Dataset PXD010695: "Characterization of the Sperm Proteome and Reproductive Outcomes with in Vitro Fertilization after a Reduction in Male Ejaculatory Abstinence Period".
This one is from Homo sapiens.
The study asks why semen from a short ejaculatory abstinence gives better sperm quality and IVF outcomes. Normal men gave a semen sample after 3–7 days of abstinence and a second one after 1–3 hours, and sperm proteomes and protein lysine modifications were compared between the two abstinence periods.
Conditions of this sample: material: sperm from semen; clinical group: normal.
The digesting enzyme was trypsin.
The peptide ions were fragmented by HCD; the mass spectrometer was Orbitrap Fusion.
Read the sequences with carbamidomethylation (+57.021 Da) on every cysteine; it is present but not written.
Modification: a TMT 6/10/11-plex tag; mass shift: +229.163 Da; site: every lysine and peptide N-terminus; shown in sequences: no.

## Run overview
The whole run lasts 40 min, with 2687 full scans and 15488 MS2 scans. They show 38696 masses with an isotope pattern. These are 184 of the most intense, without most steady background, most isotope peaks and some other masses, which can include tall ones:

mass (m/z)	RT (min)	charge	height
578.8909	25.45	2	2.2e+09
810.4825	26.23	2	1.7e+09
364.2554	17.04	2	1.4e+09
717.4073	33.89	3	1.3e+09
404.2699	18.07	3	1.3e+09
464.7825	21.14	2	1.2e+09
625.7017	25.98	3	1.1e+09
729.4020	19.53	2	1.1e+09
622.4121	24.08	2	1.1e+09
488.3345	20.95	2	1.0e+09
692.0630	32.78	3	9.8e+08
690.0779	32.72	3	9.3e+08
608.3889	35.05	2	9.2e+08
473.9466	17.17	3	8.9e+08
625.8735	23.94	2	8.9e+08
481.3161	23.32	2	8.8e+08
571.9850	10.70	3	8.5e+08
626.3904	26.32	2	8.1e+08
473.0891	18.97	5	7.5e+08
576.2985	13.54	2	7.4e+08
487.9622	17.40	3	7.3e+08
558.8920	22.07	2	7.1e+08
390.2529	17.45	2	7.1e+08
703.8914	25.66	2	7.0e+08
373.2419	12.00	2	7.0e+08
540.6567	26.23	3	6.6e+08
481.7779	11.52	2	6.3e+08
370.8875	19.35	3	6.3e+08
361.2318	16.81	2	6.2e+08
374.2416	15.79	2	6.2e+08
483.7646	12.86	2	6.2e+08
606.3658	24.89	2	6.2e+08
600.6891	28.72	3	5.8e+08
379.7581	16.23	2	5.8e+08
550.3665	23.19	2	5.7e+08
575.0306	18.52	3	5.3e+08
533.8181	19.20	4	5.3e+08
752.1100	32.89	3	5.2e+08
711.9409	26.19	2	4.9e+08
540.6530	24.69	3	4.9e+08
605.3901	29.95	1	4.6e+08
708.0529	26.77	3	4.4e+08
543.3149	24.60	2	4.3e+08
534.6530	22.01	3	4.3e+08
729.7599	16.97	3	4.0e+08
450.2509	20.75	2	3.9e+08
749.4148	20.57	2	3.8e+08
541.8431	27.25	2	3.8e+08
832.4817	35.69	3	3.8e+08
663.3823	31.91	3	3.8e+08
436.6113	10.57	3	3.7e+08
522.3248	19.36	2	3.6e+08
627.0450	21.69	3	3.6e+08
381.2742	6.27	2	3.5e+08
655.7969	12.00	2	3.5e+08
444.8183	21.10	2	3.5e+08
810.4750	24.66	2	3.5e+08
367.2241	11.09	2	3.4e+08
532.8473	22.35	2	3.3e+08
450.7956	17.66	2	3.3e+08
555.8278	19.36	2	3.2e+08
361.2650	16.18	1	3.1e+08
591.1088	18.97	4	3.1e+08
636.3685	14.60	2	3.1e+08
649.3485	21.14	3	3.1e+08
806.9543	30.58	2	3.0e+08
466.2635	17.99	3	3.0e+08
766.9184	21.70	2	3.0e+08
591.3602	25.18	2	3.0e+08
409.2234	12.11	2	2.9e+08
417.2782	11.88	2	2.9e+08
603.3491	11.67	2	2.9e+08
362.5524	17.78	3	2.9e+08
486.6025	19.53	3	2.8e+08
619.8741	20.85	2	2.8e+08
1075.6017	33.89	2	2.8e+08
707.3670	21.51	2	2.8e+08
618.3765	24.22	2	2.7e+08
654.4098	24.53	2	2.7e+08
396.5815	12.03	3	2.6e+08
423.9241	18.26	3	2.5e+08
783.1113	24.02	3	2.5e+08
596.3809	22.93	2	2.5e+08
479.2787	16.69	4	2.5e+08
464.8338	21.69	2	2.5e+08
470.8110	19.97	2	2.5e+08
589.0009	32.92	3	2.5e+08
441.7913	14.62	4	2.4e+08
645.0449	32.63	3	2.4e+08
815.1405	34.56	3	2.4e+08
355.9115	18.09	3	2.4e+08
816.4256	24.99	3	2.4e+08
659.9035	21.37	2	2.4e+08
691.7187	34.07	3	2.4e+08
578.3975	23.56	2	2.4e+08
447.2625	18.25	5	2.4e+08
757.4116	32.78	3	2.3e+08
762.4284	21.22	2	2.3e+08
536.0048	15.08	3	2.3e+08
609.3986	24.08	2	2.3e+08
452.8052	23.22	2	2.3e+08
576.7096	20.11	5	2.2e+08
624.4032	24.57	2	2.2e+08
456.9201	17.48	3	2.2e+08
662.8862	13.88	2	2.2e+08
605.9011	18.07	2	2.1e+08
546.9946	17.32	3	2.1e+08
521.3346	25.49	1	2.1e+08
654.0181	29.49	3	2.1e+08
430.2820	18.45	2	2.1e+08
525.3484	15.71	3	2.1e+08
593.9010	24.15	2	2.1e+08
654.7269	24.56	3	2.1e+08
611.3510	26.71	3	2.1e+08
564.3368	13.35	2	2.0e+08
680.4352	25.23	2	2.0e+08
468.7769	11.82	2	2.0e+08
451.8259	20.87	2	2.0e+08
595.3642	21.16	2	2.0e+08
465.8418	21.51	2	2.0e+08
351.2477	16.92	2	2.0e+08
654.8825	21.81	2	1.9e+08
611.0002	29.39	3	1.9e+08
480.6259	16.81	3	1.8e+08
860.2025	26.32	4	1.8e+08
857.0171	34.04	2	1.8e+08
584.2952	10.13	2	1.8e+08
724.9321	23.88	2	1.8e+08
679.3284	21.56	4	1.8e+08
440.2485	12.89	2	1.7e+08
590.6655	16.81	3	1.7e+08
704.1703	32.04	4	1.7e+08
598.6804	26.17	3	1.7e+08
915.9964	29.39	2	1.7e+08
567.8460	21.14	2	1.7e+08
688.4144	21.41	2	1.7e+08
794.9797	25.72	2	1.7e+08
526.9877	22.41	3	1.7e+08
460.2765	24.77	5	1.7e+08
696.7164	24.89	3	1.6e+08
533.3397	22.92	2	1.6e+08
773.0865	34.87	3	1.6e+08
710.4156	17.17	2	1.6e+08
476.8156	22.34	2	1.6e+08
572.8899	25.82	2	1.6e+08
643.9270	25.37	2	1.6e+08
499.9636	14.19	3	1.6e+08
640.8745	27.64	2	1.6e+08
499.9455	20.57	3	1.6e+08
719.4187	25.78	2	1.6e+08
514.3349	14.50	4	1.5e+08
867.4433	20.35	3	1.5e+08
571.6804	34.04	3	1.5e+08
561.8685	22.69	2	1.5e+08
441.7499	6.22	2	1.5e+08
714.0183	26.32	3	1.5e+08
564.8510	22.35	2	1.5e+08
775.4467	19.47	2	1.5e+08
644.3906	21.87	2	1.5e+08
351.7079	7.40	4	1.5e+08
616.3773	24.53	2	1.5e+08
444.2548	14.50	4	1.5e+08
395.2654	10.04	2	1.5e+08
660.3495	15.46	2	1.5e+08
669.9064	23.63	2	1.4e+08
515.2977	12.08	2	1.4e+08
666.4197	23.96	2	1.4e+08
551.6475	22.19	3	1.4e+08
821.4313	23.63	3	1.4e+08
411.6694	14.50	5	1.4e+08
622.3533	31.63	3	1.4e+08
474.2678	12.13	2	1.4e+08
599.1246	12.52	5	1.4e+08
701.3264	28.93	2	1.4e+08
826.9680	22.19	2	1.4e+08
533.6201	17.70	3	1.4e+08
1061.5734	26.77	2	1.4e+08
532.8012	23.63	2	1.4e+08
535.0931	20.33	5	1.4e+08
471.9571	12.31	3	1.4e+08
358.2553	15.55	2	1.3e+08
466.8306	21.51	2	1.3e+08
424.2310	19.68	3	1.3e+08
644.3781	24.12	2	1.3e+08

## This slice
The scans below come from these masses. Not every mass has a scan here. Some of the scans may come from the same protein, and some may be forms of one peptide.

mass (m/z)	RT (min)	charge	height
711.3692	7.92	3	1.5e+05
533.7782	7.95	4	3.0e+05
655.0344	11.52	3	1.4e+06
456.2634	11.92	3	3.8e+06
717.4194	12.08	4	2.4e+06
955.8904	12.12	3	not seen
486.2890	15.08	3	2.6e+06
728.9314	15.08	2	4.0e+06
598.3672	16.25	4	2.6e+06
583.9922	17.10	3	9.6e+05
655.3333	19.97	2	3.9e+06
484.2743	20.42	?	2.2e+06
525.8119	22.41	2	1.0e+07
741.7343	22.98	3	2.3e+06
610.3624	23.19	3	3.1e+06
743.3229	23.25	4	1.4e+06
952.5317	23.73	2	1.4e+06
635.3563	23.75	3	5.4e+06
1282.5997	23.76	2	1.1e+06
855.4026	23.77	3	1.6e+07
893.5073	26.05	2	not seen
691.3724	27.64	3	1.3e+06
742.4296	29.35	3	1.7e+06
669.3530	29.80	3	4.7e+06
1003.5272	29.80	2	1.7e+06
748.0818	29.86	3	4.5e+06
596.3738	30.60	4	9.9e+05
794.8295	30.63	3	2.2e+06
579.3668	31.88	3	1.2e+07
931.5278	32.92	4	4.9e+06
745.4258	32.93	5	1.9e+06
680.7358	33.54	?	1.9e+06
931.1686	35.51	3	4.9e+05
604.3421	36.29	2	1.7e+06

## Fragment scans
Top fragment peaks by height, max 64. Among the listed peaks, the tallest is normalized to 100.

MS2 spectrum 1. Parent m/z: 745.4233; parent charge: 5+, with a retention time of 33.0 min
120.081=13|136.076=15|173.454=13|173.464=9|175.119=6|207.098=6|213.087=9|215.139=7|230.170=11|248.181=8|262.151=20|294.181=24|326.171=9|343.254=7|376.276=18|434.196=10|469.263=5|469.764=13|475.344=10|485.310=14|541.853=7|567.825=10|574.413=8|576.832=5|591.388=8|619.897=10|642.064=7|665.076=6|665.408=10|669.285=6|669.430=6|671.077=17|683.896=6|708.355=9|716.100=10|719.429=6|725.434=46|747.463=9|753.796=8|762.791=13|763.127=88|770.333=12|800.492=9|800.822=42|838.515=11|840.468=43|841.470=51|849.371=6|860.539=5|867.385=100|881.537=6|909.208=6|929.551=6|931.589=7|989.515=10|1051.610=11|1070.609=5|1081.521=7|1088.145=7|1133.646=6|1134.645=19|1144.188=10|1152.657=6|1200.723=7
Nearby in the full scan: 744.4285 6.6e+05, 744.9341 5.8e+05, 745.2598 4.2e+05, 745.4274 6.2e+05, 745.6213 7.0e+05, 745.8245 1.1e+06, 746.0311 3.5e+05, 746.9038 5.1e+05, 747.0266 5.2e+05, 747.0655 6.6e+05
ID: LKPGDLVGVNKDSYLILETLPTEYDSR
Match probability: 0.99
Protein: 26S proteasome regulatory subunit 6A (PSMC3, P17980)
Fragment ions: 136.076 = imm Y | 175.119 = y1 | 215.139 = internal TL | 230.170 = intact tag | 262.151 = y2 | 343.254 = b1 | 434.196 = y7(2+) | 485.310 = b5(2+) | 541.853 = b6(2+) | 591.388 = b7(2+) | 619.897 = b8(2+) | 642.064 = b12(3+) | 669.285 = y5 | 669.430 = b9(2+) | 671.077 = b13(3+) | 725.434 = b14(3+) | 763.127 = b15(3+) | 770.333 = y6 | 800.822 = b16(3+) | 838.515 = b17(3+) | 849.371 = y7-H2O | 867.385 = y7 | 881.537 = b18(3+) | 1081.521 = y9 | 1144.188 = b15(2+) | 1200.723 = b16(2+)

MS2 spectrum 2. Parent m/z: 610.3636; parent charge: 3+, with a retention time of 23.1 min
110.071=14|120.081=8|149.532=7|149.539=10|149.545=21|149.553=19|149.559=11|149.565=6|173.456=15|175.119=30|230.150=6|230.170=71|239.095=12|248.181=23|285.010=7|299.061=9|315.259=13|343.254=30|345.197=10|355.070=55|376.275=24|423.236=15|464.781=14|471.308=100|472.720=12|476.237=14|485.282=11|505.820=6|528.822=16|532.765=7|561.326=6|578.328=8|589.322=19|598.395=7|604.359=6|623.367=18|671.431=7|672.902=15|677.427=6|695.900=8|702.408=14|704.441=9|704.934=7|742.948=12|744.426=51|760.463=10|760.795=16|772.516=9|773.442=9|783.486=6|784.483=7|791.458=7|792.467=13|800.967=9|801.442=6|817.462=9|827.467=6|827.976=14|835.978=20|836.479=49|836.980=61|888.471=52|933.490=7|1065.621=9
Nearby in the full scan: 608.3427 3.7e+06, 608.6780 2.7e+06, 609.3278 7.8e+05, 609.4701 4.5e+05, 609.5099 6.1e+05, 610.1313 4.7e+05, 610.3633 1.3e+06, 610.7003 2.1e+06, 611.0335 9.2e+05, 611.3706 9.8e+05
ID: DMLLAN[Deamidated]KVPAAAR
Match probability: 0.99
Protein: Large ribosomal subunit protein uL10 (RPLP0, P05388) (or a close relative)
Fragment ions: 175.119 = y1 | 230.170 = intact tag | 345.197 = b1 | 471.308 = y7(2+) | 476.237 = b2 | 485.282 = y5 | 528.822 = y8(2+) | 561.326 = a3 | 589.322 = b3 | 604.359 = precursor-H2O(3+) | 623.367 = b7(2+) | 672.902 = b8(2+) | 677.427 = y11(2+) | 702.408 = b4 | 742.948 = y12(2+) | 773.442 = b5 | 792.467 = b11(2+) | 888.471 = b6

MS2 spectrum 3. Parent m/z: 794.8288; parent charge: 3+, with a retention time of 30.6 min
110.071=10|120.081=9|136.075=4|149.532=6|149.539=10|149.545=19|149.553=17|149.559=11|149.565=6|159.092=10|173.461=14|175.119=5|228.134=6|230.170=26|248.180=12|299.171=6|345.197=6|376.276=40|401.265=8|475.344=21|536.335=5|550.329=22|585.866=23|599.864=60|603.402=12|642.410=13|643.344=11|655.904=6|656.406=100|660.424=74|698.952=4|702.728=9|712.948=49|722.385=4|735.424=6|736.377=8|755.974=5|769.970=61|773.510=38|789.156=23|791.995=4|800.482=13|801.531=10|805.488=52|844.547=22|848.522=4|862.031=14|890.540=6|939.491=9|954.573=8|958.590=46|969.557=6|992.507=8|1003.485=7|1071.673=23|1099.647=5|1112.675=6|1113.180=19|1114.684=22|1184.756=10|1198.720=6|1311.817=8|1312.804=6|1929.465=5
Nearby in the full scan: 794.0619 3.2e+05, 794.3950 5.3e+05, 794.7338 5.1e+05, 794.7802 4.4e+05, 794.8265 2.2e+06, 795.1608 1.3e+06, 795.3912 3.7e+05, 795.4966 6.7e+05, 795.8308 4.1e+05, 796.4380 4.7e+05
ID: DVKPSNVLINALGQVK
Match probability: 0.99
Protein: Dual specificity mitogen-activated protein kinase kinase 6 (MAP2K6, P52564)
Fragment ions: 228.134 = internal IN | 230.170 = intact tag | 299.171 = internal INA | 345.197 = b1 | 376.276 = y1 | 401.265 = b3(2+) | 475.344 = y2 | 536.335 = y8(2+) | 550.329 = b6(2+) | 599.864 = b7(2+) | 603.402 = y3 | 642.410 = y10(2+) | 656.406 = b8(2+) | 660.424 = y4 | 712.948 = b9(2+) | 769.970 = b10(2+) | 773.510 = y5 | 789.156 = precursor-NH3(3+) | 801.531 = b3 | 805.488 = b11(2+) | 844.547 = y6 | 862.031 = b12(2+) | 890.540 = b13(2+) | 954.573 = b14(2+) | 958.590 = y7 | 1071.673 = y8 | 1099.647 = b6 | 1184.756 = y9 | 1198.720 = b7

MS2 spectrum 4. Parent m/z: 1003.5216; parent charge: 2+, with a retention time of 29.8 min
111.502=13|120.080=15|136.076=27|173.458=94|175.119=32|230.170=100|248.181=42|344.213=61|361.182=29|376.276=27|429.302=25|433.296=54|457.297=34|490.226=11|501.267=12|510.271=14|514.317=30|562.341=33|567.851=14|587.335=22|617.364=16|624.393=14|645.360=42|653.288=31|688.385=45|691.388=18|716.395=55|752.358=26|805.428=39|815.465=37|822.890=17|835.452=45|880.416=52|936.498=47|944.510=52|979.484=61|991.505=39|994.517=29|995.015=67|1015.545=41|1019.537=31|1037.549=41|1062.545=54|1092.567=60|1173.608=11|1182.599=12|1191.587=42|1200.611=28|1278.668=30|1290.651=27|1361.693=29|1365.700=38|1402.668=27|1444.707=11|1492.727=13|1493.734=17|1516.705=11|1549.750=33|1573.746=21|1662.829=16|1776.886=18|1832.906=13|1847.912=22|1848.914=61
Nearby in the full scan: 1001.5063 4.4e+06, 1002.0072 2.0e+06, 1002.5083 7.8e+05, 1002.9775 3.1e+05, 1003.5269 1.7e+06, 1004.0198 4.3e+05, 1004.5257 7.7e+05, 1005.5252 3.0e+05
ID: NLGMAVEAWNEEGK
Match probability: 0.99
Protein: Acetoacetyl-CoA synthetase (AACS, Q86V21)
Fragment ions: 230.170 = intact tag | 344.213 = b1 | 376.276 = y1 | 429.302 = a2 | 433.296 = y2 | 457.297 = b2 | 514.317 = b3 | 562.341 = y3 | 617.364 = a4 | 645.360 = b4 | 691.388 = y4 | 716.395 = b5 | 805.428 = y5 | 815.465 = b6 | 944.510 = b7 | 991.505 = y6 | 994.517 = precursor-H2O(2+) | 995.015 = precursor-NH3(2+) | 1015.545 = b8 | 1062.545 = y7 | 1191.587 = y8 | 1290.651 = y9 | 1361.693 = y10 | 1444.707 = b11 | 1492.727 = y11 | 1493.734 = y11 isotope | 1549.750 = y12 | 1573.746 = b12 | 1662.829 = y13

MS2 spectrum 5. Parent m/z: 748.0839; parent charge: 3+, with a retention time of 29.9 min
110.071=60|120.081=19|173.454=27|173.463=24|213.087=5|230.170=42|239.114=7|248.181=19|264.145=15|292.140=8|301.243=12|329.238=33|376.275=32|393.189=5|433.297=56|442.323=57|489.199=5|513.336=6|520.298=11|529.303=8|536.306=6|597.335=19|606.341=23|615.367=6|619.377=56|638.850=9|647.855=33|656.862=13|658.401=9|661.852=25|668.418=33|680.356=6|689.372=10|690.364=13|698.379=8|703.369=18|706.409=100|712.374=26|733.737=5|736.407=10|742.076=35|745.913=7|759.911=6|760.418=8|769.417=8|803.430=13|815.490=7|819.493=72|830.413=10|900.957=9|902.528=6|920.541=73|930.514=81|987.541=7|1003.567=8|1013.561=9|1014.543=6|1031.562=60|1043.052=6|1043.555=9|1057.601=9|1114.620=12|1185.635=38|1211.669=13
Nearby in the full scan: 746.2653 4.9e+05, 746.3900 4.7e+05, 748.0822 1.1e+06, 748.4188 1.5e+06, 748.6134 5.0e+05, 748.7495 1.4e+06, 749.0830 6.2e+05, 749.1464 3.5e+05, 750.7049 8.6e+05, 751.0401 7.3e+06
ID: VLPEFDTPGHTLSWGK
Match probability: 0.99
Protein: Beta-hexosaminidase subunit beta (HEXB, P07686)
Fragment ions: 110.071 = imm H | 120.081 = imm F | 230.170 = intact tag | 239.114 = internal HT | 292.140 = internal PGH | 301.243 = a1 | 329.238 = b1 | 376.275 = y1 | 393.189 = internal TPGH | 433.297 = y2 | 442.323 = b2 | 489.199 = internal PEFD | 520.298 = y7-H2O(2+) | 529.303 = y7(2+) | 597.335 = y9-H2O(2+) | 606.341 = y9(2+) | 619.377 = y3 | 647.855 = y10-H2O(2+) | 656.862 = y10(2+) | 661.852 = b10(2+) | 668.418 = b4 | 703.369 = b11-H2O(2+) | 706.409 = y4 | 712.374 = b11(2+) | 742.076 = precursor-H2O(3+) | 759.911 = b12-H2O(2+) | 760.418 = b12-H2O(2+) isotope | 803.430 = b13-H2O(2+) | 815.490 = b5 | 819.493 = y5 | 900.957 = y14(2+) | 902.528 = y6-H2O | 920.541 = y6 | 930.514 = b6 | 1003.567 = a7 | 1031.562 = b7 | 1057.601 = y7 | 1114.620 = y8 | 1185.635 = b9 | 1211.669 = y9

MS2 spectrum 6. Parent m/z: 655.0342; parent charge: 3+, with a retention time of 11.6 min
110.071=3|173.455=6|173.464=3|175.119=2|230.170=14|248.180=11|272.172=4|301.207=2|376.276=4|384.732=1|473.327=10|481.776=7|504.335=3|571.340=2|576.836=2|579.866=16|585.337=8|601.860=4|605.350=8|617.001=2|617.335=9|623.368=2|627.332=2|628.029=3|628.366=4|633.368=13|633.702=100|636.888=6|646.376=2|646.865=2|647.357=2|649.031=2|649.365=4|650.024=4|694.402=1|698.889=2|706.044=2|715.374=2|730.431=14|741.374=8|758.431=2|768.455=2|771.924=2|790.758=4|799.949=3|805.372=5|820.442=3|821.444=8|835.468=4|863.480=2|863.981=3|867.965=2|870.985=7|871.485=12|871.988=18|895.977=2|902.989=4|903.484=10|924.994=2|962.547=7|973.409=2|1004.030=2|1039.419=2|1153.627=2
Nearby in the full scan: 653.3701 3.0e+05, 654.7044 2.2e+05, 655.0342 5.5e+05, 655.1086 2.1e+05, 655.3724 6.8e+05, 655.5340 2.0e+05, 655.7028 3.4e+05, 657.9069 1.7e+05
ID: AM[Oxidation]QN[Deamidated]NAKPEQK
Match probability: 0.60
Lower-ranked matches: AM[Oxidation]QNN[Deamidated]AKPEQK - 0.40
Protein: Proteasomal ubiquitin receptor ADRM1 (ADRM1, Q16186)
Fragment ions for the leading candidate: 230.170 = intact tag | 301.207 = b1 | 376.276 = y1 | 504.335 = y2 | 579.866 = y6(2+) | 617.335 = b7(2+) | 627.332 = b4-CH4SO | 633.702 = precursor-CH4SO(3+) | 636.888 = y7(2+) | 649.031 = precursor-H2O(3+) | 649.365 = precursor-NH3(3+) | 694.402 = y8(2+) | 730.431 = y4 | 741.374 = b5-CH4SO | 758.431 = y9(2+) | 805.372 = b5

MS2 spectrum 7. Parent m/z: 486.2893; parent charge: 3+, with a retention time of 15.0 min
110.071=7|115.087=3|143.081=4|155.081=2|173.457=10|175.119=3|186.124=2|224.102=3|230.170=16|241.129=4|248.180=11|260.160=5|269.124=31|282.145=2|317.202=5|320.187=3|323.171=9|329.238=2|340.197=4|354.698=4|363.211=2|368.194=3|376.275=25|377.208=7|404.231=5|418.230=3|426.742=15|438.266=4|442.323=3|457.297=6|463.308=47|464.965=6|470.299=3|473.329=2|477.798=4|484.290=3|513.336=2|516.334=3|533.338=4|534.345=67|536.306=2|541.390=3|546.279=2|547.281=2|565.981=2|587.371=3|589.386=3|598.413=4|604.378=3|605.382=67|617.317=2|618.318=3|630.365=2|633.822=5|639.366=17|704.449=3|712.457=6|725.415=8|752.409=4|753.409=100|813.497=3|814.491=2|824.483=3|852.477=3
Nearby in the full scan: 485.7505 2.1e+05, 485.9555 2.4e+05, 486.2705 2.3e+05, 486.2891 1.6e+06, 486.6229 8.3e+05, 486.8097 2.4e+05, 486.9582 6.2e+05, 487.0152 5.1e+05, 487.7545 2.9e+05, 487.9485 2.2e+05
ID: SPAPGNVAASK
Match probability: 0.99
Protein: Specifically androgen-regulated gene protein (SARG, Q9BW04)
Fragment ions: 115.087 = internal AA-CO | 143.081 = internal AA | 155.081 = internal PG | 230.170 = intact tag | 269.124 = internal PGN | 317.202 = b1 | 323.171 = internal PAPG | 368.194 = internal PGNV | 376.275 = y1 | 457.297 = a3 | 463.308 = y2 | 516.334 = y3-H2O | 534.345 = y3 | 587.371 = y4-H2O | 605.382 = y4 | 639.366 = b5 | 704.449 = y5 | 725.415 = a6 | 753.409 = b6 | 824.483 = a7 | 852.477 = b7

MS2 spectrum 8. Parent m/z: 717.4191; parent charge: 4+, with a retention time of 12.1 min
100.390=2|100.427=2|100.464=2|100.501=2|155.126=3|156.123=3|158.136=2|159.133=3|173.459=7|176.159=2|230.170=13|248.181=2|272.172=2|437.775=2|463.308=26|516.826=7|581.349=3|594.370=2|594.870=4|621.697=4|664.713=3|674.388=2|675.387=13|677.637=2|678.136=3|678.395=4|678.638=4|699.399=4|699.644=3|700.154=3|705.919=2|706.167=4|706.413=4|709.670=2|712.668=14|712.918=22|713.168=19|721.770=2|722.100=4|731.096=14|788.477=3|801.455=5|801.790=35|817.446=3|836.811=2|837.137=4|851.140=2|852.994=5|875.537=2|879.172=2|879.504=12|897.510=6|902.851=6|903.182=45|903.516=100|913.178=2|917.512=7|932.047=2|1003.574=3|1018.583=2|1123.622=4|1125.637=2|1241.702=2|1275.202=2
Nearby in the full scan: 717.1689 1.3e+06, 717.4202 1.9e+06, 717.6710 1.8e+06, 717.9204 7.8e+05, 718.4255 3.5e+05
ID: AKSEENTKEEKPDSK isolated at M+1
Match probability: 0.99
Protein: Hsc70-interacting protein (ST13, P50502) (or a close relative)
Fragment ions: 230.170 = intact tag | 437.775 = b4(2+) | 463.308 = y2 | 516.826 = y5(2+) | 581.349 = y6(2+) | 621.697 = y10(3+) | 664.713 = y11(3+) | 675.387 = y4 | 712.668 = precursor-H2O(4+) | 712.918 = precursor-NH3(4+) | 713.168 = precursor-NH3(4+) isotope | 731.096 = b11(3+) | 788.477 = b8(2+) | 801.790 = b13(3+) | 852.994 = b9(2+) | 917.512 = b10(2+) | 932.047 = y10(2+) | 1003.574 = b5

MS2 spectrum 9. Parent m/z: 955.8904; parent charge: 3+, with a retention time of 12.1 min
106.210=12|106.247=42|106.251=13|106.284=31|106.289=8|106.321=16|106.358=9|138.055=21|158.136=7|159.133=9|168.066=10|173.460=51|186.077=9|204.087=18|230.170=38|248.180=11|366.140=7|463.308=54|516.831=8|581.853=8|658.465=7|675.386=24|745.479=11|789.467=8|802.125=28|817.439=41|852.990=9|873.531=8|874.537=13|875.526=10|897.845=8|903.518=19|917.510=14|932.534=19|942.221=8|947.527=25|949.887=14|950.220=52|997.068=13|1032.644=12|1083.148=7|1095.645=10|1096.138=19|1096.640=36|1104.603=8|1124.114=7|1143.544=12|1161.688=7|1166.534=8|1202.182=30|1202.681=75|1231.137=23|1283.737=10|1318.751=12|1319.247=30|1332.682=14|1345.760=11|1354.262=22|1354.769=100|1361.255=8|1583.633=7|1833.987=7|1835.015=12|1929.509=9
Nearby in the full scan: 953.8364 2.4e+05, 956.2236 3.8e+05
ID: AKSEENTKEEKPDSK
Match probability: 0.90
Protein: Hsc70-interacting protein (ST13, P50502) (or a close relative)
Fragment ions: 230.170 = intact tag | 463.308 = y2 | 516.831 = y5(2+) | 658.465 = b2 | 675.386 = y4 | 852.990 = b9(2+) | 874.537 = b4 | 917.510 = b10(2+) | 949.887 = precursor-H2O(3+) | 950.220 = precursor-NH3(3+) | 1032.644 = y5 | 1096.138 = b11(2+) | 1096.640 = b11(2+) isotope | 1104.603 = y13(2+) | 1161.688 = y6 | 1202.182 = b13(2+) | 1202.681 = b13(2+) isotope

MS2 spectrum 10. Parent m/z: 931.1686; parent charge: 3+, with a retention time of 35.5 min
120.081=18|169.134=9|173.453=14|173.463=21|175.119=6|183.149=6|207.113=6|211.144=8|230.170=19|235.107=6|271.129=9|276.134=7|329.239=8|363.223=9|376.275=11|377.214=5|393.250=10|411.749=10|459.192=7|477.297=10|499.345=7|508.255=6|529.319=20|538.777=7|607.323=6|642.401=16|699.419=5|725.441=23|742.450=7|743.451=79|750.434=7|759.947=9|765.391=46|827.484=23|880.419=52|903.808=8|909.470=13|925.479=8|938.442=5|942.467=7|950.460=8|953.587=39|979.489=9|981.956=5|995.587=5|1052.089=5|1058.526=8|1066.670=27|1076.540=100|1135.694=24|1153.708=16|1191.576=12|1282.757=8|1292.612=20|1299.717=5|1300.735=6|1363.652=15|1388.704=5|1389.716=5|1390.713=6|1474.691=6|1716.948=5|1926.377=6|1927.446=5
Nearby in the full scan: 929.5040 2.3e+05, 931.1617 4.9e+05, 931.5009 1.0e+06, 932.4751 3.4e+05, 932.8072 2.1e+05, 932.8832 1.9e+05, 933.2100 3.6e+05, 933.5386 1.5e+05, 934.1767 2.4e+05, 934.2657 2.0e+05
ID: IADLTPLLSFQATDPVN[Deamidated]GTVMTTR
Match probability: 0.99
Protein: Sperm-associated antigen 17 (SPAG17, Q6Q759)
Fragment ions: 120.081 = imm F | 175.119 = y1 | 183.149 = internal PL-CO | 207.113 = internal SF-CO | 211.144 = internal PL | 230.170 = intact tag | 235.107 = internal SF | 276.134 = internal FQ | 377.214 = y3 | 508.255 = y4 | 529.319 = b3 | 538.777 = y10(2+) | 607.323 = y5 | 642.401 = b4 | 725.441 = b5-H2O | 743.451 = b5 | 765.391 = y7 | 880.419 = y8 | 925.479 = precursor-NH3(3+) | 953.587 = b7 | 979.489 = y9 | 1058.526 = y10-H2O | 1066.670 = b8 | 1076.540 = y10 | 1135.694 = b9-H2O | 1153.708 = b9 | 1191.576 = y11 | 1282.757 = b10-H2O | 1292.612 = y12 | 1363.652 = y13 | 1474.691 = y14-NH3

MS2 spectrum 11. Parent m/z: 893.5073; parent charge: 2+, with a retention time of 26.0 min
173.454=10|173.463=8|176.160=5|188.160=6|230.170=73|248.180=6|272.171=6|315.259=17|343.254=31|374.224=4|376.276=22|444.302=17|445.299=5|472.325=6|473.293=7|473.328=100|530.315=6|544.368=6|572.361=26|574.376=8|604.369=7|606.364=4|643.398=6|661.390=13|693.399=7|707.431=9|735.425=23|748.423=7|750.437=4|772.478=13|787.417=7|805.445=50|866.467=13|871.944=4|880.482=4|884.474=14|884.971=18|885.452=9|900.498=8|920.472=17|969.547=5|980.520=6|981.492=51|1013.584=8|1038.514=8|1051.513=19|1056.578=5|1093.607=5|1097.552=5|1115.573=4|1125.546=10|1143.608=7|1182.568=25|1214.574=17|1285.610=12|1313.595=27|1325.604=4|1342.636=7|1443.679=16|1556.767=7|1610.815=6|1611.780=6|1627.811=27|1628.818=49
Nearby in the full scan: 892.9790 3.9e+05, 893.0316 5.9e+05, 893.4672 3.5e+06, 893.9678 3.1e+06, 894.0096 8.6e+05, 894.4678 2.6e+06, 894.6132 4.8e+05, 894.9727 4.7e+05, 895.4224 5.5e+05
ID: SGVGLSSYLSTEK
Match probability: 0.90
Protein: Specifically androgen-regulated gene protein (SARG, Q9BW04)
Fragment ions: 230.170 = intact tag | 374.224 = b2 | 376.276 = y1 | 445.299 = a3 | 473.293 = b3 | 530.315 = b4 | 606.364 = y3 | 643.398 = b5 | 693.399 = y4 | 969.547 = y6 | 980.520 = b8 | 1056.578 = y7 | 1093.607 = b9 | 1143.608 = y8
Likely interfering peptide: LTQYMDGSGMPK [z=2] - 444.302 = b2 | 473.328 = y2 | 572.361 = b3 | 604.369 = y3 | 661.390 = y4 | 735.425 = b4 | 748.423 = y5 | 805.445 = y6 | 866.467 = b5 | 920.472 = y7 | 981.492 = b6 | 1038.514 = b7 | 1051.513 = y8 | 1125.546 = b8 | 1182.568 = b9 | 1214.574 = y9 | 1342.636 = y10 | 1443.679 = y11

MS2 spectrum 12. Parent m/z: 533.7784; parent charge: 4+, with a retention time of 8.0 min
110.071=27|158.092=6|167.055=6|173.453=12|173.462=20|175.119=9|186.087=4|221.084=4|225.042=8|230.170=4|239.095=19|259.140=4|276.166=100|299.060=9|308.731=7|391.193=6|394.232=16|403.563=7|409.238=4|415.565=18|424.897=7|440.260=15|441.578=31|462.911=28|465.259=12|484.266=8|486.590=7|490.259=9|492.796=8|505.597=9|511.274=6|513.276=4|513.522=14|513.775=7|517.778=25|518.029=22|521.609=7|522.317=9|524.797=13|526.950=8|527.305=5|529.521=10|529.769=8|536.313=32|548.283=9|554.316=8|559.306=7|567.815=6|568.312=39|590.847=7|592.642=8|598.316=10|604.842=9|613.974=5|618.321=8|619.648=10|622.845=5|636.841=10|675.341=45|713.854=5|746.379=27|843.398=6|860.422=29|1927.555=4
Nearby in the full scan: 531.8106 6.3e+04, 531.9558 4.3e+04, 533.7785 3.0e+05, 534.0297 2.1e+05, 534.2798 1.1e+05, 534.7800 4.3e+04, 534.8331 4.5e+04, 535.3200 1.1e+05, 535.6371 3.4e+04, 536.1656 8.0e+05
ID: M[Oxidation]KAENSHNAGQVDTR
Match probability: 0.99
Protein: Ankyrin repeat and KH domain-containing protein 1 (ANKHD1, Q8IWZ3)
Fragment ions: 110.071 = imm H | 158.092 = y1-NH3 | 175.119 = y1 | 186.087 = internal NA | 230.170 = intact tag | 259.140 = y2-NH3 | 276.166 = y2 | 391.193 = y3 | 424.897 = b7(3+) | 462.911 = b8(3+) | 486.590 = b9(3+) | 490.259 = y4 | 505.597 = b10(3+) | 517.778 = precursor-CH4SO(4+) | 518.029 = precursor-CH4SO(4+) isotope | 524.797 = b5(2+) | 529.521 = precursor-NH3(4+) | 529.769 = precursor-NH3(4+) isotope | 548.283 = b11(3+) | 559.306 = b6-H2O(2+) | 568.312 = b6(2+) | 618.321 = y5 | 619.648 = b13(3+) | 636.841 = b7(2+) | 675.341 = y6 | 746.379 = y7 | 843.398 = y8-NH3 | 860.422 = y8

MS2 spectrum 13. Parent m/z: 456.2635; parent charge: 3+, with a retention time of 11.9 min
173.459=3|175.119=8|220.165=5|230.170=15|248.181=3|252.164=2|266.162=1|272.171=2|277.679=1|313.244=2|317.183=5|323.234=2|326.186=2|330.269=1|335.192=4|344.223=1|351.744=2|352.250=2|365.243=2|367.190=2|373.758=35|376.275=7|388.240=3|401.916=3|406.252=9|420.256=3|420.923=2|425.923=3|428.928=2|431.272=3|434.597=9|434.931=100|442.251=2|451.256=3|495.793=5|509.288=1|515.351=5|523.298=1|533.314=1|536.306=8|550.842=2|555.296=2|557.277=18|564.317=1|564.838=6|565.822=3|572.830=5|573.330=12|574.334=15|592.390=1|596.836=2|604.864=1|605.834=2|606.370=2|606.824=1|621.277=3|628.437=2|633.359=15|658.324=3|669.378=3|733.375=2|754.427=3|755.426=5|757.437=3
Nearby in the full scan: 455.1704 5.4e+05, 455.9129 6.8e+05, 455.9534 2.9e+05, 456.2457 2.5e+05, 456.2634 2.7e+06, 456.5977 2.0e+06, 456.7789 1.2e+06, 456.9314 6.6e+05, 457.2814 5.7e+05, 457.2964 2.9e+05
ID: M[Oxidation]EDTLKR
Match probability: 0.98
Protein: Glycine--tRNA ligase (GARS1, P41250)
Fragment ions: 175.119 = y1 | 230.170 = intact tag | 323.234 = y3(2+) | 365.243 = y4-NH3(2+) | 373.758 = y4(2+) | 431.272 = y5(2+) | 434.931 = precursor-CH4SO(3+) | 442.251 = b2-CH4SO | 495.793 = y6(2+) | 515.351 = y2-NH3 | 557.277 = b3-CH4SO | 596.836 = b6(2+) | 621.277 = b3 | 628.437 = y3-NH3 | 658.324 = b4-CH4SO

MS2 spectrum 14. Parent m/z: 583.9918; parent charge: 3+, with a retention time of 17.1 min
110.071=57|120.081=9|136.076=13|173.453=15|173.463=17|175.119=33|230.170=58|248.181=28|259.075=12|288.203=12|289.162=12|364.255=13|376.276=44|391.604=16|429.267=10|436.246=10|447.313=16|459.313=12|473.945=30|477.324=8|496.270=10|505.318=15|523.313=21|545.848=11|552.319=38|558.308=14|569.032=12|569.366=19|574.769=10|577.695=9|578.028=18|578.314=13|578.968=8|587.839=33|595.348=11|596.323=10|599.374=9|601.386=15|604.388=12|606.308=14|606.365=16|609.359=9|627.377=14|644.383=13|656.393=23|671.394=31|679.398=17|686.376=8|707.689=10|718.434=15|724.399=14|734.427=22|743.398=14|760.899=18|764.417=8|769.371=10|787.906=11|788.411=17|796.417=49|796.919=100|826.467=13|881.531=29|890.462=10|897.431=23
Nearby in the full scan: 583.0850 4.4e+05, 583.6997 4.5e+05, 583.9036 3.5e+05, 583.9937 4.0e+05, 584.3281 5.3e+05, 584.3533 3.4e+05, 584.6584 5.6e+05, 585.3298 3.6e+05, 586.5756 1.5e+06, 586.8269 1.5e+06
ID: SLEKEELCQR
Match probability: 0.90
Protein: Intersectin-2 (ITSN2, Q9NZM3)
Fragment ions: 175.119 = y1 | 230.170 = intact tag | 523.313 = b5(2+) | 578.314 = precursor-NH3(3+) | 587.839 = b6(2+) | 596.323 = y7(2+) | 644.383 = b7(2+) | 724.399 = b8(2+)

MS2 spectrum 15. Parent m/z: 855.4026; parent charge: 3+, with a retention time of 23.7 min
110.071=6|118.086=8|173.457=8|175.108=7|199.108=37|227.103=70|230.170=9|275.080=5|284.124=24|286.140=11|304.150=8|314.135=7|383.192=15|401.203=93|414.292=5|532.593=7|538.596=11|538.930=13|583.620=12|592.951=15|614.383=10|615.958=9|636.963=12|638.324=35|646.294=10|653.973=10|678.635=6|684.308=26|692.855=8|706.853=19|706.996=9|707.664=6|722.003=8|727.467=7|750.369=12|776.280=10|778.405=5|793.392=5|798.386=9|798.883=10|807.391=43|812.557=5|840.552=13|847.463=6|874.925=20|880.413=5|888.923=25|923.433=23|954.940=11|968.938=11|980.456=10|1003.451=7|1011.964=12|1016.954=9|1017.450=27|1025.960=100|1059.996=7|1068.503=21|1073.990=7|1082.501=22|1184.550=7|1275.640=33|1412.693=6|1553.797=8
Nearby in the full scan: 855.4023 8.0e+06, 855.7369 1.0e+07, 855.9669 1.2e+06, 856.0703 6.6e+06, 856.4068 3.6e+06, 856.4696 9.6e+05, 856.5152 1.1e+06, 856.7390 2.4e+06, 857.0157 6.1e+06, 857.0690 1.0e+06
ID: RVELICCDHSNYCNLPEGV
Match probability: 0.99
Protein: Prostate and testis expressed protein 2 (PATE2, Q6UY27)
Fragment ions: 110.071 = imm H | 118.086 = y1 | 175.108 = y2 | 199.108 = internal PE-CO | 227.103 = internal PE | 230.170 = intact tag | 275.080 = internal CN | 284.124 = internal PEG | 286.140 = y3-H2O | 304.150 = y3 | 383.192 = y4-H2O | 401.203 = y4 | 614.383 = b3 | 638.324 = b8(2+) | 706.853 = b9(2+) | 727.467 = b4 | 750.369 = b10(2+) | 798.386 = b11-H2O(2+) | 798.883 = b11-NH3(2+) | 807.391 = b11(2+) | 812.557 = a5 | 840.552 = b5 | 880.413 = b12-NH3(2+) | 888.923 = b12(2+) | 968.938 = b13(2+) | 1016.954 = b14-H2O(2+) | 1017.450 = b14-NH3(2+) | 1025.960 = b14(2+) | 1073.990 = b15-NH3(2+) | 1082.501 = b15(2+) | 1275.640 = b8 | 1412.693 = b9

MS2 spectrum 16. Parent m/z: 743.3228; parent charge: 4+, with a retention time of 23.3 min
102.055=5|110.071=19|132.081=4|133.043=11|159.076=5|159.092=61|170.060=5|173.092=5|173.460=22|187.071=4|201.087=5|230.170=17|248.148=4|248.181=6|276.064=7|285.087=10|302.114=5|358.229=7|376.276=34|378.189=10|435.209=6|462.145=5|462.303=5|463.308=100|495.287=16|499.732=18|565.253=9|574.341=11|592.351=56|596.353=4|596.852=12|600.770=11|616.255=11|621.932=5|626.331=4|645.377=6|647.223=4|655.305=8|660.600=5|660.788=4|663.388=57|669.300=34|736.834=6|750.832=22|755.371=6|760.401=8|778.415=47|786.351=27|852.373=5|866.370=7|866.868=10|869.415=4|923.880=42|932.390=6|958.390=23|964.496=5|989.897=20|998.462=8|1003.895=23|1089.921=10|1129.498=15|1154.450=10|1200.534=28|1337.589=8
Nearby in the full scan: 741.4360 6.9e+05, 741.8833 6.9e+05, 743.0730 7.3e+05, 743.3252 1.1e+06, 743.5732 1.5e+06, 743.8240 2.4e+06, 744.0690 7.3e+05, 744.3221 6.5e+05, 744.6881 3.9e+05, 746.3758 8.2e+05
ID: QHMENEMAHYACDCWDAESK
Match probability: 0.99
Protein: Glycine--tRNA ligase (GARS1, P41250)
Fragment ions: 102.055 = imm E | 110.071 = imm H | 133.043 = imm C(cam) | 159.076 = internal DA-CO | 159.092 = imm W | 173.092 = internal AE-CO | 187.071 = internal DA | 201.087 = internal AE | 230.170 = intact tag | 248.148 = b2(2+) | 276.064 = internal CD | 302.114 = internal WD | 358.229 = b1 | 376.276 = y1 | 378.189 = b4(2+) | 435.209 = b5(2+) | 462.145 = internal DCW | 463.308 = y2 | 495.287 = b2 | 499.732 = b6(2+) | 565.253 = b7(2+) | 574.341 = y3-H2O | 592.351 = y3 | 600.770 = b8(2+) | 616.255 = b13(3+) | 626.331 = b3 | 645.377 = y4-H2O | 660.788 = b9-NH3(2+) | 663.388 = y4 | 669.300 = b9(2+) | 750.832 = b10(2+) | 755.371 = b4 | 760.401 = y5-H2O | 778.415 = y5 | 786.351 = b11(2+) | 866.370 = b12(2+) | 866.868 = b12(2+) isotope | 869.415 = b5 | 923.880 = b13(2+) | 964.496 = y6 | 998.462 = b6 | 1003.895 = b14(2+) | 1129.498 = b7 | 1154.450 = b16(2+) | 1200.534 = b8 | 1337.589 = b9

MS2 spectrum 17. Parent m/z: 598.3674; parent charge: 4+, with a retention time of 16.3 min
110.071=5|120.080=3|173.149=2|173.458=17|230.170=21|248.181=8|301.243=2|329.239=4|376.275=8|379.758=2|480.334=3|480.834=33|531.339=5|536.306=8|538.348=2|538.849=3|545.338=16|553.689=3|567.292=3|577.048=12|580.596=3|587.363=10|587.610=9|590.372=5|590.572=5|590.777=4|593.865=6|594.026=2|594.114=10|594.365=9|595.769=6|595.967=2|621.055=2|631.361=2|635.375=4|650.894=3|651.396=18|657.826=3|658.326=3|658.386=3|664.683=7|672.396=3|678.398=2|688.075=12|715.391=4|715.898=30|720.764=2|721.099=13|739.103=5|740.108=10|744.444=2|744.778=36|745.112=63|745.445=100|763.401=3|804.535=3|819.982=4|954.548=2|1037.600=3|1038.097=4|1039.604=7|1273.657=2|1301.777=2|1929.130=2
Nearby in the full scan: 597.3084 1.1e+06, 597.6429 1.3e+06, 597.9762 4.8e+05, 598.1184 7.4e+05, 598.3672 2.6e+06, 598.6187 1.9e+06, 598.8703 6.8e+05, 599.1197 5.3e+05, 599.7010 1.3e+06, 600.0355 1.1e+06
ID: VNSTTKPEDGGLKK
Match probability: 0.99
Protein: DDB1- and CUL4-associated factor 1 (DCAF1, Q9Y4B6)
Fragment ions: 230.170 = intact tag | 301.243 = a1 | 329.239 = b1 | 376.275 = y1 | 480.834 = y5(2+) | 538.348 = y6(2+) | 538.849 = y6(2+) isotope | 545.338 = b6(2+) | 553.689 = y9(3+) | 587.363 = y10(3+) | 593.865 = b7(2+) | 594.114 = precursor-NH3(4+) | 594.365 = precursor-NH3(4+) isotope | 621.055 = y11(3+) | 631.361 = b4 | 651.396 = y8(2+) | 658.386 = b8(2+) | 672.396 = b13(3+) | 688.075 = y13(3+) | 715.898 = b9(2+) | 1301.777 = y8

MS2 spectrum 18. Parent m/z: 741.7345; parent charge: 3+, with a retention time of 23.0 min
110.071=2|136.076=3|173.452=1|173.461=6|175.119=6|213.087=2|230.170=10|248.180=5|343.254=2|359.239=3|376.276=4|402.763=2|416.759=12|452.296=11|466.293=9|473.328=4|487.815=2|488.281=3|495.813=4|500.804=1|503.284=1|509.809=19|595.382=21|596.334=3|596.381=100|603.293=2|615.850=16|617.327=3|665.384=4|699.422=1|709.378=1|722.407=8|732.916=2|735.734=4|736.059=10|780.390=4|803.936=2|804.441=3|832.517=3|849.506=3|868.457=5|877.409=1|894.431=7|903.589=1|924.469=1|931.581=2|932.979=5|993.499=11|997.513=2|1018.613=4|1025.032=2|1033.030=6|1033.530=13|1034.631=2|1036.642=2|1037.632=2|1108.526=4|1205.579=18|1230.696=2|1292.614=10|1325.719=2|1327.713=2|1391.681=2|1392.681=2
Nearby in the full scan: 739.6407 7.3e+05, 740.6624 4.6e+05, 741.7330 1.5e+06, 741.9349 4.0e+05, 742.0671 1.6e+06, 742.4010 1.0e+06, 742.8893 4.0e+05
ID: KMNVSPDVNYEELAR
Match probability: 0.99
Protein: 26S proteasome regulatory subunit 6A (PSMC3, P17980)
Fragment ions: 136.076 = imm Y | 175.119 = y1 | 213.087 = internal PD | 230.170 = intact tag | 359.239 = y3 | 416.759 = b3(2+) | 466.293 = b4(2+) | 488.281 = y4 | 500.804 = b5-H2O(2+) | 509.809 = b5(2+) | 603.293 = y10(2+) | 615.850 = b7(2+) | 617.327 = y5 | 665.384 = b8(2+) | 722.407 = b9(2+) | 735.734 = precursor-H2O(3+) | 736.059 = precursor-NH3(3+) | 780.390 = y6 | 803.936 = b10(2+) | 804.441 = b10(2+) isotope | 832.517 = b3 | 868.457 = b11(2+) | 877.409 = y7-NH3 | 894.431 = y7 | 903.589 = a4 | 924.469 = b12-NH3(2+) | 931.581 = b4 | 932.979 = b12(2+) | 993.499 = y8 | 1018.613 = b5 | 1025.032 = b14(2+) | 1108.526 = y9 | 1205.579 = y10 | 1230.696 = b7 | 1292.614 = y11 | 1391.681 = y12 | 1392.681 = y12 isotope

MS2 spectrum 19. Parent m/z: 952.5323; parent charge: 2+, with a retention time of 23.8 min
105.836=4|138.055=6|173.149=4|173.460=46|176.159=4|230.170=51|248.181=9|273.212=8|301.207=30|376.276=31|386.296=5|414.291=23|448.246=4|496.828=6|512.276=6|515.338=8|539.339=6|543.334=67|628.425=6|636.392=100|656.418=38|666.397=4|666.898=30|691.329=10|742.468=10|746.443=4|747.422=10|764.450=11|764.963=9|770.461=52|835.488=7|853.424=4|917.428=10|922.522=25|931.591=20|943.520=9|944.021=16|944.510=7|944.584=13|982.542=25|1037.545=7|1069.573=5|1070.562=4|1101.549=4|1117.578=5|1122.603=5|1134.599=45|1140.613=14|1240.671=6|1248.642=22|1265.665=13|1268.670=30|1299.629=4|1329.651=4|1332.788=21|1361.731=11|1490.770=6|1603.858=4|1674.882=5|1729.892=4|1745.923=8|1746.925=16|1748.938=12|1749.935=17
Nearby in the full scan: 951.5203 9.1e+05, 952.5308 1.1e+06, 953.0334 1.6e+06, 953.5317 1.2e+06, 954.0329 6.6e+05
ID: AIEINPDSAQPYK
Match probability: 0.99
Protein: Hsc70-interacting protein (ST13, P50502) (or a close relative)
Fragment ions: 230.170 = intact tag | 273.212 = a1 | 301.207 = b1 | 376.276 = y1 | 386.296 = a2 | 414.291 = b2 | 515.338 = a3 | 539.339 = y2 | 543.334 = b3 | 628.425 = a4 | 636.392 = y3 | 656.418 = b4 | 742.468 = a5 | 746.443 = y4-H2O | 747.422 = y4-NH3 | 764.450 = y4 | 770.461 = b5 | 835.488 = y5 | 922.522 = y6 | 943.520 = precursor-H2O(2+) | 944.021 = precursor-NH3(2+) | 982.542 = b7 | 1037.545 = y7 | 1069.573 = b8 | 1117.578 = y8-NH3 | 1122.603 = b9-H2O | 1134.599 = y8 | 1140.613 = b9 | 1240.671 = a10 | 1248.642 = y9 | 1268.670 = b10 | 1361.731 = y10 | 1490.770 = y11 | 1603.858 = y12

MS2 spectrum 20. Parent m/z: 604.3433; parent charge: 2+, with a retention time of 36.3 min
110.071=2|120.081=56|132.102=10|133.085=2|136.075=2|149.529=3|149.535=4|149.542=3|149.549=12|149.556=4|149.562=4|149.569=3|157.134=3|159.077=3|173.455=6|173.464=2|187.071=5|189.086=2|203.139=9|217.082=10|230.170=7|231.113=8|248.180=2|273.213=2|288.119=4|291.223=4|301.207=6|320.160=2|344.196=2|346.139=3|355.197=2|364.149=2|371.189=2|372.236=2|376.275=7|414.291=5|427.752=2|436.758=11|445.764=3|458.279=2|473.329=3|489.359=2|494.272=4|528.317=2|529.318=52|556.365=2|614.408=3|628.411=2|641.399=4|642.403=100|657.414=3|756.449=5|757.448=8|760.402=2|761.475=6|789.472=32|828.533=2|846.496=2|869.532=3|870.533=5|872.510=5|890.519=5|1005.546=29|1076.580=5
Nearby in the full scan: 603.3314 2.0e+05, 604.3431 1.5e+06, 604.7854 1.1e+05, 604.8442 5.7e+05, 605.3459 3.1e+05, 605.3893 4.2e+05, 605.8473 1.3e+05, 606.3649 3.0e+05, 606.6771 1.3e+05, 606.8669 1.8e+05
ID: AIDLFTDAI
Match probability: 0.99
Protein: Hsc70-interacting protein (ST13, P50502) (or a close relative)
Fragment ions: 120.081 = imm F | 132.102 = y1 | 159.077 = internal DA-CO | 187.071 = internal DA | 189.086 = internal TD-CO | 203.139 = y2 | 217.082 = internal TD | 230.170 = intact tag | 273.213 = a1 | 288.119 = internal TDA | 301.207 = b1 | 346.139 = internal FTD-H2O | 364.149 = internal FTD | 414.291 = b2 | 529.318 = b3 | 614.408 = a4 | 642.403 = b4 | 761.475 = a5 | 789.472 = b5 | 872.510 = b6-H2O | 890.519 = b6 | 1005.546 = b7 | 1076.580 = b8

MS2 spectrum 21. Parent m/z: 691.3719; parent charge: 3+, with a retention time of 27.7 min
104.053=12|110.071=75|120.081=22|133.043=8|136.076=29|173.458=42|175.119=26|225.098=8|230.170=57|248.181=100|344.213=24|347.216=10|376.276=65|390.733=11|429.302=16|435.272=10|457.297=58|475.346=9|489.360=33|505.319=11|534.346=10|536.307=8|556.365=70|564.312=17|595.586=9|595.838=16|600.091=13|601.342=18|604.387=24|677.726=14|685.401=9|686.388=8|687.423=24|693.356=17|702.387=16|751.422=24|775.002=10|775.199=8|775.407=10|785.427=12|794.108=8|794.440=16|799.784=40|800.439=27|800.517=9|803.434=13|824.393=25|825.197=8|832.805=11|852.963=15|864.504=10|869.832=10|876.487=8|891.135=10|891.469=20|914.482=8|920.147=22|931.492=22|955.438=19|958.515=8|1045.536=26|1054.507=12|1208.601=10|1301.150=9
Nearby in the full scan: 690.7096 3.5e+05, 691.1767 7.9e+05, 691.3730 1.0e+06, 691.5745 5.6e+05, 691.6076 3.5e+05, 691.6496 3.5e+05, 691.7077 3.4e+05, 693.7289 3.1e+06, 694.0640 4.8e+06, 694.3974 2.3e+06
ID: EIETTQNYLM[Oxidation]DIK
Match probability: 0.99
Protein: Sperm-associated antigen 17 (SPAG17, Q6Q759)
Fragment ions: 104.053 = imm M | 136.076 = imm Y | 230.170 = intact tag | 376.276 = y1 | 489.360 = y2 | 601.342 = b3 | 604.387 = y3 | 687.423 = y4-CH4SO | 702.387 = b4 | 751.422 = y4 | 785.427 = b5-H2O | 803.434 = b5 | 864.504 = y5 | 931.492 = b6 | 1045.536 = b7 | 1208.601 = b8

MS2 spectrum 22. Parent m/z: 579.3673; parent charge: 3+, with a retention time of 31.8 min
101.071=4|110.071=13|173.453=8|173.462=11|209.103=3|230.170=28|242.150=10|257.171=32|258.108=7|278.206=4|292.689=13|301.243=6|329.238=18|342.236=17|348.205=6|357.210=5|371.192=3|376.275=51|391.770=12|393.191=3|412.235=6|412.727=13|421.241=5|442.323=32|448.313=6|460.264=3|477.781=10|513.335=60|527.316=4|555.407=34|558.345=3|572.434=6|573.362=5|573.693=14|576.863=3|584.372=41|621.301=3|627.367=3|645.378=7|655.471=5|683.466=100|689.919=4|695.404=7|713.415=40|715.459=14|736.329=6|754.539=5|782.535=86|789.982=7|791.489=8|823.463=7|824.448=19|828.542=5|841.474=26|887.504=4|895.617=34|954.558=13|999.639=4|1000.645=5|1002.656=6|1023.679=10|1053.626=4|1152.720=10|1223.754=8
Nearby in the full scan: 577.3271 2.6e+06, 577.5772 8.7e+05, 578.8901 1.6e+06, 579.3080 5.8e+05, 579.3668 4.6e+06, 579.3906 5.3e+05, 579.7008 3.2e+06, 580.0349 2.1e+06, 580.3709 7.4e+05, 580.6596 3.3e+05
ID: VLLQVLQEAHK
Match probability: 0.99
Protein: Sperm-associated antigen 17 (SPAG17, Q6Q759)
Fragment ions: 101.071 = imm Q | 110.071 = imm H | 209.103 = internal AH | 230.170 = intact tag | 242.150 = internal LQ | 257.171 = y2(2+) | 258.108 = internal QE | 292.689 = y3(2+) | 301.243 = a1 | 329.238 = b1 | 348.205 = y4-H2O(2+) | 357.210 = y4(2+) | 371.192 = internal LQE | 376.275 = y1 | 412.235 = y5-H2O(2+) | 412.727 = y5-NH3(2+) | 421.241 = y5(2+) | 442.323 = b2 | 477.781 = y6(2+) | 513.335 = y2 | 527.316 = y7(2+) | 555.407 = b3 | 573.362 = precursor-H2O(3+) | 573.693 = precursor-NH3(3+) | 584.372 = y3 | 655.471 = a4 | 683.466 = b4 | 695.404 = y4-H2O | 713.415 = y4 | 754.539 = a5 | 782.535 = b5 | 823.463 = y5-H2O | 824.448 = y5-NH3 | 841.474 = y5 | 895.617 = b6 | 954.558 = y6 | 1023.679 = b7 | 1053.626 = y7 | 1152.720 = b8 | 1223.754 = b9

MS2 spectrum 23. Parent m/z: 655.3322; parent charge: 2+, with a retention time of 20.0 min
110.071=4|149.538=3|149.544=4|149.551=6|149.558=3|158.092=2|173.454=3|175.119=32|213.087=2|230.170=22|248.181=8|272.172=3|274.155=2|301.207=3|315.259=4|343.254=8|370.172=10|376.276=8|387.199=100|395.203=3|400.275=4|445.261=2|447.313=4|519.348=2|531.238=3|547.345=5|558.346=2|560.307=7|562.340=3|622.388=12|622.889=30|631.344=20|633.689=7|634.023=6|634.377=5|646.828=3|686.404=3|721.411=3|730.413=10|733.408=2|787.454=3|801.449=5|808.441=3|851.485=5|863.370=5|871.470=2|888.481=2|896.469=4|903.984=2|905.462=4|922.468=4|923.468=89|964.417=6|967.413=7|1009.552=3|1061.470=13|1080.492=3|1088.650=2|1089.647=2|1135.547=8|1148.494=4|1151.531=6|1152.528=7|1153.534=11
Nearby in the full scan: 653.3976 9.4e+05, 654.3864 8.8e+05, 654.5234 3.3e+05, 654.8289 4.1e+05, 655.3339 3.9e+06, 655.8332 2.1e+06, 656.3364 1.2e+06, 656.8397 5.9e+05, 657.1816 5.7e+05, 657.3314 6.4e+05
ID: LGFSSSDPDR
Match probability: 0.99
Protein: DDB1- and CUL4-associated factor 1 (DCAF1, Q9Y4B6)
Fragment ions: 158.092 = y1-NH3 | 175.119 = y1 | 213.087 = internal DP | 230.170 = intact tag | 315.259 = a1 | 343.254 = b1 | 370.172 = y3-NH3 | 387.199 = y3 | 400.275 = b2 | 519.348 = a3 | 547.345 = b3 | 634.377 = b4 | 721.411 = b5 | 808.441 = b6 | 905.462 = b7-H2O | 923.468 = b7 | 967.413 = y9 | 1135.547 = b9

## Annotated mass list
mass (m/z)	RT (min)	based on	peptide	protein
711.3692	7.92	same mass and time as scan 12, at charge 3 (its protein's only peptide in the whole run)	M[Oxidation]KAENSHNAGQVDTR	ANKHD1 (rests on one peptide)
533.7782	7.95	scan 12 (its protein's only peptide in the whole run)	M[Oxidation]KAENSHNAGQVDTR	ANKHD1 (rests on one peptide)
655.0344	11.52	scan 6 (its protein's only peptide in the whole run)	AM[Oxidation]QN[Deamidated]NAKPEQK (site uncertain)	ADRM1 (rests on one peptide)
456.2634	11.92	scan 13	M[Oxidation]EDTLKR	GARS1
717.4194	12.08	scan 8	AKSEENTKEEKPDSK isolated at M+1	ST13 (or a close relative)
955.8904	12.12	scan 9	AKSEENTKEEKPDSK	ST13 (or a close relative)
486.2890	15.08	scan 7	SPAPGNVAASK	SARG
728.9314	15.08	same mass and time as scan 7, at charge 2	SPAPGNVAASK	SARG
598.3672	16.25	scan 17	VNSTTKPEDGGLKK	DCAF1
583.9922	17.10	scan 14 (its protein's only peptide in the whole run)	SLEKEELCQR	ITSN2 (rests on one peptide)
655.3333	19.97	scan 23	LGFSSSDPDR	DCAF1
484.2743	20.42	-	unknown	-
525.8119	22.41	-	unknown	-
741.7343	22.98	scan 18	KMNVSPDVNYEELAR	PSMC3
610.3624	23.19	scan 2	DMLLAN[Deamidated]KVPAAAR	RPLP0 (or a close relative)
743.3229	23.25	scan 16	QHMENEMAHYACDCWDAESK	GARS1
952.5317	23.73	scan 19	AIEINPDSAQPYK	ST13 (or a close relative)
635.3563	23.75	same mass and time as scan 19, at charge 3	AIEINPDSAQPYK	ST13 (or a close relative)
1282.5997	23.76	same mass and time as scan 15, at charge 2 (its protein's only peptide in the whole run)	RVELICCDHSNYCNLPEGV	PATE2 (rests on one peptide)
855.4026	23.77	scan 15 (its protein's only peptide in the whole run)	RVELICCDHSNYCNLPEGV	PATE2 (rests on one peptide)
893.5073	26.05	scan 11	SGVGLSSYLSTEK	SARG
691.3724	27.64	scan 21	EIETTQNYLM[Oxidation]DIK	SPAG17
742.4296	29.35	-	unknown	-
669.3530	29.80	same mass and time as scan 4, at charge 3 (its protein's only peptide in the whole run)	NLGMAVEAWNEEGK	AACS (rests on one peptide)
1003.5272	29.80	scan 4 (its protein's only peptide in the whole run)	NLGMAVEAWNEEGK	AACS (rests on one peptide)
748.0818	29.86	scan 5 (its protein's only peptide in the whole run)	VLPEFDTPGHTLSWGK	HEXB (rests on one peptide)
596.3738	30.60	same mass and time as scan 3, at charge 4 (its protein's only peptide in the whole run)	DVKPSNVLINALGQVK	MAP2K6 (rests on one peptide)
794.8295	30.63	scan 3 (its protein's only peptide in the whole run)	DVKPSNVLINALGQVK	MAP2K6 (rests on one peptide)
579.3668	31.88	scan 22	VLLQVLQEAHK	SPAG17
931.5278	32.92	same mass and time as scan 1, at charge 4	LKPGDLVGVNKDSYLILETLPTEYDSR	PSMC3
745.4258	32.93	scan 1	LKPGDLVGVNKDSYLILETLPTEYDSR	PSMC3
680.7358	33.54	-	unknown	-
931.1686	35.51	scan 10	IADLTPLLSFQATDPVN[Deamidated]GTVMTTR	SPAG17
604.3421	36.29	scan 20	AIDLFTDAI	ST13 (or a close relative)

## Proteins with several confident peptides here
- Scans 1 and 18: 2 peptides of 26S proteasome regulatory subunit 6A (PSMC3, P17980). These scans cover residues 145-171 and 372-386 of its 439 residues.
- Scans 7 and 11: 2 peptides of Specifically androgen-regulated gene protein (SARG, Q9BW04). These scans cover residues 429-439 and 487-499 of its 601 residues.
- Scans 8, 9, 19 and 20: 3 peptides of Hsc70-interacting protein (ST13, P50502). These scans cover residues 49-63, 133-141 and 174-186 of its 369 residues. Each could also come from a close relative.
- Scans 10, 21 and 22: 3 peptides of Sperm-associated antigen 17 (SPAG17, Q6Q759). These scans cover residues 792-802, 1411-1434 and 1892-1904 of its 2223 residues.
- Scans 13 and 16: 2 peptides of Glycine--tRNA ligase (GARS1, P41250). These scans cover residues 124-130 and 431-450 of its 739 residues.
- Scans 17 and 23: 2 peptides of DDB1- and CUL4-associated factor 1 (DCAF1, Q9Y4B6). These scans cover residues 253-266 and 285-294 of its 1507 residues.